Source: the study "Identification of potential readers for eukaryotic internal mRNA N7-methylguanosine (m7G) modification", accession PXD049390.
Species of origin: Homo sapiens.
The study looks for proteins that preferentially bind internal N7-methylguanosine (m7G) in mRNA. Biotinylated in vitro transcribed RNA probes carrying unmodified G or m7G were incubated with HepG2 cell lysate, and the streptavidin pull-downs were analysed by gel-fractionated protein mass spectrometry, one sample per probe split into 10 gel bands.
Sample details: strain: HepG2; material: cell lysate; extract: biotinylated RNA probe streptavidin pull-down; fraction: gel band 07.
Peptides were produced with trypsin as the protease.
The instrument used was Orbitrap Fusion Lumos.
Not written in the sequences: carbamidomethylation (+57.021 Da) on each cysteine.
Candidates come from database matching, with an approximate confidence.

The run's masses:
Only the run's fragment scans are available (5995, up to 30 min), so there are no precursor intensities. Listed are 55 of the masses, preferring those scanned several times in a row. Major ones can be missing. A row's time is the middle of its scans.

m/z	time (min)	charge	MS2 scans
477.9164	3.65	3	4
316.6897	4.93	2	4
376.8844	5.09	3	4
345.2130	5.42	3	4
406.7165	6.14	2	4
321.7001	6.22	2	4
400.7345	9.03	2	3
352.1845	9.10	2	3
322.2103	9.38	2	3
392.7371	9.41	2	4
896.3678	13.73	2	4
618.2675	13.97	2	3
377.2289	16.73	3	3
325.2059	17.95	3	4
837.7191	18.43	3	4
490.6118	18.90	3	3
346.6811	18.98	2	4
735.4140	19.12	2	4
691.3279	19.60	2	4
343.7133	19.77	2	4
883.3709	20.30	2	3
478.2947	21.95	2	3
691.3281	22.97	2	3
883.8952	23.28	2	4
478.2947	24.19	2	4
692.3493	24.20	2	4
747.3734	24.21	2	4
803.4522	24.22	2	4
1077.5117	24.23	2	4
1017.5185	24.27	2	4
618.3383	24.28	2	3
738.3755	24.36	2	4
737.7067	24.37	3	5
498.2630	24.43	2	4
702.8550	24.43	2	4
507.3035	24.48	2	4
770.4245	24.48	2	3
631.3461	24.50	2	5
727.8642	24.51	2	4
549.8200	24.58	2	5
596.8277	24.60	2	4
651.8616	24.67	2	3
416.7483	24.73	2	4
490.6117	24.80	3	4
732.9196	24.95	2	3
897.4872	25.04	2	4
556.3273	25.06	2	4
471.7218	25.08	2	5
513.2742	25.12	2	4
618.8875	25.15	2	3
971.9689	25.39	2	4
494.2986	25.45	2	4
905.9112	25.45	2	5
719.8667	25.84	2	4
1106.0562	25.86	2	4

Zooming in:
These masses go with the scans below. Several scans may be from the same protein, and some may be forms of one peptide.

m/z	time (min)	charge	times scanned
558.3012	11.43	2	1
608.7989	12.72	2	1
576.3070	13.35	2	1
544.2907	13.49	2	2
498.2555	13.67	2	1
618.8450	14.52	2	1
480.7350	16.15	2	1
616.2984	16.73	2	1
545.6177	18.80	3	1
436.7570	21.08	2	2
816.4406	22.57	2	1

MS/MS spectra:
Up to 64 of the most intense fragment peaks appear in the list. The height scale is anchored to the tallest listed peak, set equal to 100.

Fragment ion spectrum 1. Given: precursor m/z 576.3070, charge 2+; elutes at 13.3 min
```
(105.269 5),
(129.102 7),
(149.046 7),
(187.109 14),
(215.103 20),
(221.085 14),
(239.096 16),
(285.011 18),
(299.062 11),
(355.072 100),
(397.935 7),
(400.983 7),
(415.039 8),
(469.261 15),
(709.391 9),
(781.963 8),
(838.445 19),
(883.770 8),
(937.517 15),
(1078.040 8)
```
Candidates, best first:
* DVVEDYKKR, fairly high
Assigned peaks: b2 215.103 | y6 838.445 | y7 2+ 469.261 | y7 937.517 | a2 187.109

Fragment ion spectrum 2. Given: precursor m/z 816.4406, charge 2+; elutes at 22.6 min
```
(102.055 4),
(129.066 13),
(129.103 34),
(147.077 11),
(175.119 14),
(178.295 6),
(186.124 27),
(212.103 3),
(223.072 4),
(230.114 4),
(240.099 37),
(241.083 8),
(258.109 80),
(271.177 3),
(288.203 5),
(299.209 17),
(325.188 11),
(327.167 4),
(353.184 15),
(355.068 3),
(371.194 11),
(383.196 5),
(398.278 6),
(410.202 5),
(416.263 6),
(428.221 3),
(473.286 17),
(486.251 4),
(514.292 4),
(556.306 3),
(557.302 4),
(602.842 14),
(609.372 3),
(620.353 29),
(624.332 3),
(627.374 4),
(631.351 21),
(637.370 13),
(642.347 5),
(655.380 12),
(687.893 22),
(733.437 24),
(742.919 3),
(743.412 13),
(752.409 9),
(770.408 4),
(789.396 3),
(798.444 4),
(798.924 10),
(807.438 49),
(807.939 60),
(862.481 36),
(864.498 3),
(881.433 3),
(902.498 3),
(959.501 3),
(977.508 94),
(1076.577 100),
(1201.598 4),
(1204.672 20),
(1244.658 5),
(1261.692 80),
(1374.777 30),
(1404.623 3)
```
Candidates, best first:
* EQIGKVDEIFGQLR, high
Assigned peaks: y9 1076.577 | y8 977.508 | y11 1261.692 | b2 258.109 | precursor-H2O 2+ 13C 807.939 | precursor-H2O 2+ 807.438 | b2-H2O 240.099 | y7 862.481 | y12 1374.777 | y5 620.353 | internal GK 186.124 | y6 733.437 | y12 2+ 687.893 | y11 2+ 631.351 | y10 1204.672 | internal IGK 299.209 | y4 473.286 | b3-H2O 353.184 | y10 2+ 602.842 | y1 175.119 | b6-H2O 637.370 | y13-NH3 2+ 743.412 | b6 655.380 | b3 371.194 | b2-NH3 241.083 | internal IGKV 398.278 | y3 416.263 | y11-NH3 1244.658 | b4-H2O 410.202 | y2 288.203 | a2 230.114 | b7 770.408 | a1 102.055 | y13-H2O 2+ 742.919 | y8-H2O 959.501 | b8-H2O 881.433 | y2-NH3 271.177 | b5 556.306

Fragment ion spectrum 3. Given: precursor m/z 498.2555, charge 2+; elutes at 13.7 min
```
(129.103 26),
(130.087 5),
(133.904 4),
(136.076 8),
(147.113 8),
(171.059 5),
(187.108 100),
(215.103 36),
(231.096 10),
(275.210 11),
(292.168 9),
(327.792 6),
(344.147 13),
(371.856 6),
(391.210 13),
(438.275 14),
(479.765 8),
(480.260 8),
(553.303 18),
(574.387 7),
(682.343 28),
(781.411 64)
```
Against scan 1, this peptide measures about 156.10 Da lighter. Recurring here: scan 1's b2. Moved by the same mass, divided by the ion's charge: scan 1's y6 to 682.343 (y5 here), y7 to 781.411 (y6 here), y7 2+ to 391.210 (y6 2+ here).
Candidates, best first:
* DVVEDYKK, high
Assigned peaks: a2 187.108 | y6 781.411 | b2 215.103 | y5 682.343 | y1-H2O 129.103 | y4 553.303 | y3 438.275 | internal VED 344.147 | y6 2+ 391.210 | y2 275.210 | internal YK 292.168 | y1 147.113 | Imm-Y 136.076 | y1-NH3 130.087

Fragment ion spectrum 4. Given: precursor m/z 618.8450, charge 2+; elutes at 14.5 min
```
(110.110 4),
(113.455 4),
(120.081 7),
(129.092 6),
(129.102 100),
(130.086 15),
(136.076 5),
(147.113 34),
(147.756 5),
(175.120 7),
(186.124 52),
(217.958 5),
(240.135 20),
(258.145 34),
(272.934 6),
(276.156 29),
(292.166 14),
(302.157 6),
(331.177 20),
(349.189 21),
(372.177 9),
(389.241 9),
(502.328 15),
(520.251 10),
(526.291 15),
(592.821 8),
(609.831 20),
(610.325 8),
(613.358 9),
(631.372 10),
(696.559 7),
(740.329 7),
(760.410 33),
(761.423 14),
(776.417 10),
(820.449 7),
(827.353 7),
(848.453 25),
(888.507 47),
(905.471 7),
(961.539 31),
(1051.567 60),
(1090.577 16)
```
Candidates, best first:
* GKYKEELIEK, high
Assigned peaks: y1-H2O 129.102 | y8 1051.567 | b2 186.124 | y7 888.507 | y1 147.113 | y2-H2O 258.145 | y6 760.410 | b8 961.539 | y2 276.156 | b7 848.453 | b3 349.189 | b3-H2O 331.177 | b9 1090.577 | y1-NH3 130.086 | y4 502.328 | y8 2+ 526.291 | internal KY 292.166 | y5 631.372 | y5-H2O 613.358 | y3 389.241 | internal EEL 372.177 | Imm-Y 136.076

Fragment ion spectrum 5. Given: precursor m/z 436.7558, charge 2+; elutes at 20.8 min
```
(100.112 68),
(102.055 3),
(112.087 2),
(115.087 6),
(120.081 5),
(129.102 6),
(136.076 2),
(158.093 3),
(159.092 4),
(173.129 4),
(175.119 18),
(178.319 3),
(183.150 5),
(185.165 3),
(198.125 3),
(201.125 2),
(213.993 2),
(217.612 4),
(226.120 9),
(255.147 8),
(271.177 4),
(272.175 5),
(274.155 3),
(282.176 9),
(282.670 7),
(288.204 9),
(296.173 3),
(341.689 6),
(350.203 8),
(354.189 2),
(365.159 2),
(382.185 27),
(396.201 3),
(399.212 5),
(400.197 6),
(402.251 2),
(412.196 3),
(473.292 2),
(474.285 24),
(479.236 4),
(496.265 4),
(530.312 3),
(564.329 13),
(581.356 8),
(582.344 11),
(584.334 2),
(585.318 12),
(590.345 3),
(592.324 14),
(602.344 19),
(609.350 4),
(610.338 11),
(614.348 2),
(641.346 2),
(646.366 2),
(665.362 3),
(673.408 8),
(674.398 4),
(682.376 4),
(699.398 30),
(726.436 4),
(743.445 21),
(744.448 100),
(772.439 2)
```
Candidates, best first: no confident match

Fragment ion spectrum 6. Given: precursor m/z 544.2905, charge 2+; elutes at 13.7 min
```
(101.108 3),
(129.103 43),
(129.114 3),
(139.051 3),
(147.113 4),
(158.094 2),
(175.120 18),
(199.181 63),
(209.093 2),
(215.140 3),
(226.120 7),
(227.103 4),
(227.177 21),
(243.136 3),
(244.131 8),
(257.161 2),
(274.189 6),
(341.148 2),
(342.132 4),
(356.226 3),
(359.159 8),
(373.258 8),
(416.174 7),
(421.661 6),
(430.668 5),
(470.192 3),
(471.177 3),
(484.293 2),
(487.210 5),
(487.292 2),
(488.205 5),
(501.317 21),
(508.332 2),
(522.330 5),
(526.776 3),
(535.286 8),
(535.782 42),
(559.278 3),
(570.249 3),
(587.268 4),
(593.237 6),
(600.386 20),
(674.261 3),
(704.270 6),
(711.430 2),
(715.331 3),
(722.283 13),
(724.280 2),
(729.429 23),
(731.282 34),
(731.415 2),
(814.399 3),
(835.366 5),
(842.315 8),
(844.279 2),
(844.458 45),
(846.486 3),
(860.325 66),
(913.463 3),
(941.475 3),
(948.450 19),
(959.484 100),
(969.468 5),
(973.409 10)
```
Candidates, best first:
* KDDEVQVVR, high
Assigned peaks: y8 959.484 | y7 844.458 | precursor-NH3 2+ 535.782 | y6 729.429 | y4 501.317 | y5 600.386 | y1 175.120 | b2 244.131 | y3 373.258 | precursor-H2O 2+ 535.286 | b3 359.159 | b2-H2O 226.120 | y2 274.189 | b4 488.205 | b2-NH3 227.103 | b3-NH3 342.132 | b5 587.268 | b5-NH3 570.249 | b7 814.399 | b4-H2O 470.192 | b8 913.463 | b6 715.331 | a1 101.108 | a5 559.278 | y8-H2O 941.475 | b4-NH3 471.177 | Imm-R 129.114 | y2-NH3 257.161 | b3-H2O 341.148 | y1-NH3 158.094 | y4-NH3 484.293

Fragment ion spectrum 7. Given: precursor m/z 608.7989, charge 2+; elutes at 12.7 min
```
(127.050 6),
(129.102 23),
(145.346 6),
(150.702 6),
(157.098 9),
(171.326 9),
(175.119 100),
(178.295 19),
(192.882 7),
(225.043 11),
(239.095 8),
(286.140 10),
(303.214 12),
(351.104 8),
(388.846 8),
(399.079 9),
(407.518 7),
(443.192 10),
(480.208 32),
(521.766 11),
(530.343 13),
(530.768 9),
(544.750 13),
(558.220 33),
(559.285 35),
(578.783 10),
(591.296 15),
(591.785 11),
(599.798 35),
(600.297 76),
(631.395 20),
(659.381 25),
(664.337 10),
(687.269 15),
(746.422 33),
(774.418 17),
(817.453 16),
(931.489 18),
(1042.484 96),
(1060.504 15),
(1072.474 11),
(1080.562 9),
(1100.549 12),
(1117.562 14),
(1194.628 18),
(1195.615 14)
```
Candidates, best first: no confident match

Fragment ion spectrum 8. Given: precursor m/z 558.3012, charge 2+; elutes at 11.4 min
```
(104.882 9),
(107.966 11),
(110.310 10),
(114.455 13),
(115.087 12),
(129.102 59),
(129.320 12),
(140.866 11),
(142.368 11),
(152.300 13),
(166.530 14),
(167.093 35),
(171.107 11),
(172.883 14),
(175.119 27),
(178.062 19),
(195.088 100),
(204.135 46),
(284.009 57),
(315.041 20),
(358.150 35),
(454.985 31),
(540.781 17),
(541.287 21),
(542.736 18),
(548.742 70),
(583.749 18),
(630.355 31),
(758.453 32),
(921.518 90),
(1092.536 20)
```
Candidates, best first:
* GHYKGQQIGK, fairly high
Assigned peaks: b2 195.088 | y8 921.518 | y1-H2O 129.102 | y2 204.135 | b3 358.150 | a2 167.093 | y7 758.453 | y6 630.355

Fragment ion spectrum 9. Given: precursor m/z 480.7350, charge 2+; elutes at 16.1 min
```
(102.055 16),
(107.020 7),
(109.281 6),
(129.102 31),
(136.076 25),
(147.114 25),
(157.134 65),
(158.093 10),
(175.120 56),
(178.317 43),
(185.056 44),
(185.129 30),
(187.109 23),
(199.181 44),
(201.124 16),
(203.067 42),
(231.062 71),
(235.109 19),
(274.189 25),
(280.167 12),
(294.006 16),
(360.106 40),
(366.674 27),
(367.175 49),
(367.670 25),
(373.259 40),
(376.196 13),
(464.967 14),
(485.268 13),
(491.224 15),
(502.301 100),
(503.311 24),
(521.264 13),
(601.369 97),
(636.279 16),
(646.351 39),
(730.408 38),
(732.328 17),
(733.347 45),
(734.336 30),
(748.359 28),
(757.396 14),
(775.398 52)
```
Against scan 6, the neutral mass is about 127.11 Da lighter. Shared peaks include that scan's y1, y2 and y3.
Candidates, best first:
* DDEVQ[Deamidated]VVR, high
Assigned peaks: y4 502.301 | y5 601.369 | b2 231.062 | y1 175.120 | a2 203.067 | b3 360.106 | y3 373.259 | y6 730.408 | y2 274.189 | Imm-E 102.055 | y1-NH3 158.093

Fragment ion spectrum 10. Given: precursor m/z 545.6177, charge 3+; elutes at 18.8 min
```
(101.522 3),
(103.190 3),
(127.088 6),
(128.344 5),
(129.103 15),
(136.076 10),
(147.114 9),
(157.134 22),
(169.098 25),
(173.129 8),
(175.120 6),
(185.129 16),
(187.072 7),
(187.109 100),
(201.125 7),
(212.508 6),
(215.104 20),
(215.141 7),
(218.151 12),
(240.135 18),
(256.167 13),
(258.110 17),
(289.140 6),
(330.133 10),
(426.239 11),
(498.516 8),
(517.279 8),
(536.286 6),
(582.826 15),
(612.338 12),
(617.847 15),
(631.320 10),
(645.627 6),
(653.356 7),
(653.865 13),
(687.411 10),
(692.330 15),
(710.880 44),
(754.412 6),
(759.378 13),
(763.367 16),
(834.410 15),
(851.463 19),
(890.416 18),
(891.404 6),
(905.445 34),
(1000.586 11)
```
Candidates, best first:
* DVDAAYANKVELQAK, high
Assigned peaks: a2 187.109 | y13 2+ 710.880 | b2 215.104 | internal DAA 258.110 | y11 2+ 617.847 | y1-H2O 129.103 | y2 218.151 | y9 1000.586 | y6 687.411 | b3 330.133 | Imm-Y 136.076 | y1 147.114 | y2-NH3 201.125

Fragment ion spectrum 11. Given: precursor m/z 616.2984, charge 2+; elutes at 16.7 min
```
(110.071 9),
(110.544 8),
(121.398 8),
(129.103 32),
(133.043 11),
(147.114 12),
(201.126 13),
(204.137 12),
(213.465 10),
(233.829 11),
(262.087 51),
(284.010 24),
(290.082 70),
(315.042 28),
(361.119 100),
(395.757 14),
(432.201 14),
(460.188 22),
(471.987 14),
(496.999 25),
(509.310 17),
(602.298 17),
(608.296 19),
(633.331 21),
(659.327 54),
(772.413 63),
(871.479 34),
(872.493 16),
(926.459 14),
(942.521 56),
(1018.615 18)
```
Candidates, best first:
* CEAVIGHFNGK, high
Assigned peaks: b3 361.119 | b2 290.082 | y7 772.413 | y9 942.521 | y6 659.327 | a2 262.087 | y8 871.479 | y1-H2O 129.103 | b4 460.188 | y1 147.114 | y2 204.137 | a1 133.043 | Imm-H 110.071

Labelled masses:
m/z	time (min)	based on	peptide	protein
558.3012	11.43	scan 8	GHYKGQQIGK	RPL26 (or a close relative)
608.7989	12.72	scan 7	unassigned	-
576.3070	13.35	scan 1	DVVEDYKKR	KRT71 (or a close relative), a contaminant
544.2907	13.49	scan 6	KDDEVQVVR	RPL26 (or a close relative)
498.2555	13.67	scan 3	DVVEDYKK	KRT71 (or a close relative), a contaminant
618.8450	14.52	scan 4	GKYKEELIEK	RPL26L1
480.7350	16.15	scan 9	DDEVQ[Deamidated]VVR	RPL26 (or a close relative)
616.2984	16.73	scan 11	CEAVIGHFNGK	RBMS1
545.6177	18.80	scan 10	DVDAAYANKVELQAK	KRT71 (or a close relative), a contaminant
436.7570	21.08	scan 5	unassigned	-
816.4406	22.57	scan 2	EQIGKVDEIFGQLR	GAR1

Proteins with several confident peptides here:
- Scans 1, 3 and 10: 3 peptides of Keratin, type II cytoskeletal 71 (KRT71, Q3SY84), a common contaminant. These scans cover residues 211-219 and 240-254 of its 523 residues.
- Scans 6, 8 and 9: 3 peptides of Large ribosomal subunit protein uL24 (RPL26, P61254). These scans cover residues 51-69 of its 145 residues. Each could also come from a close relative.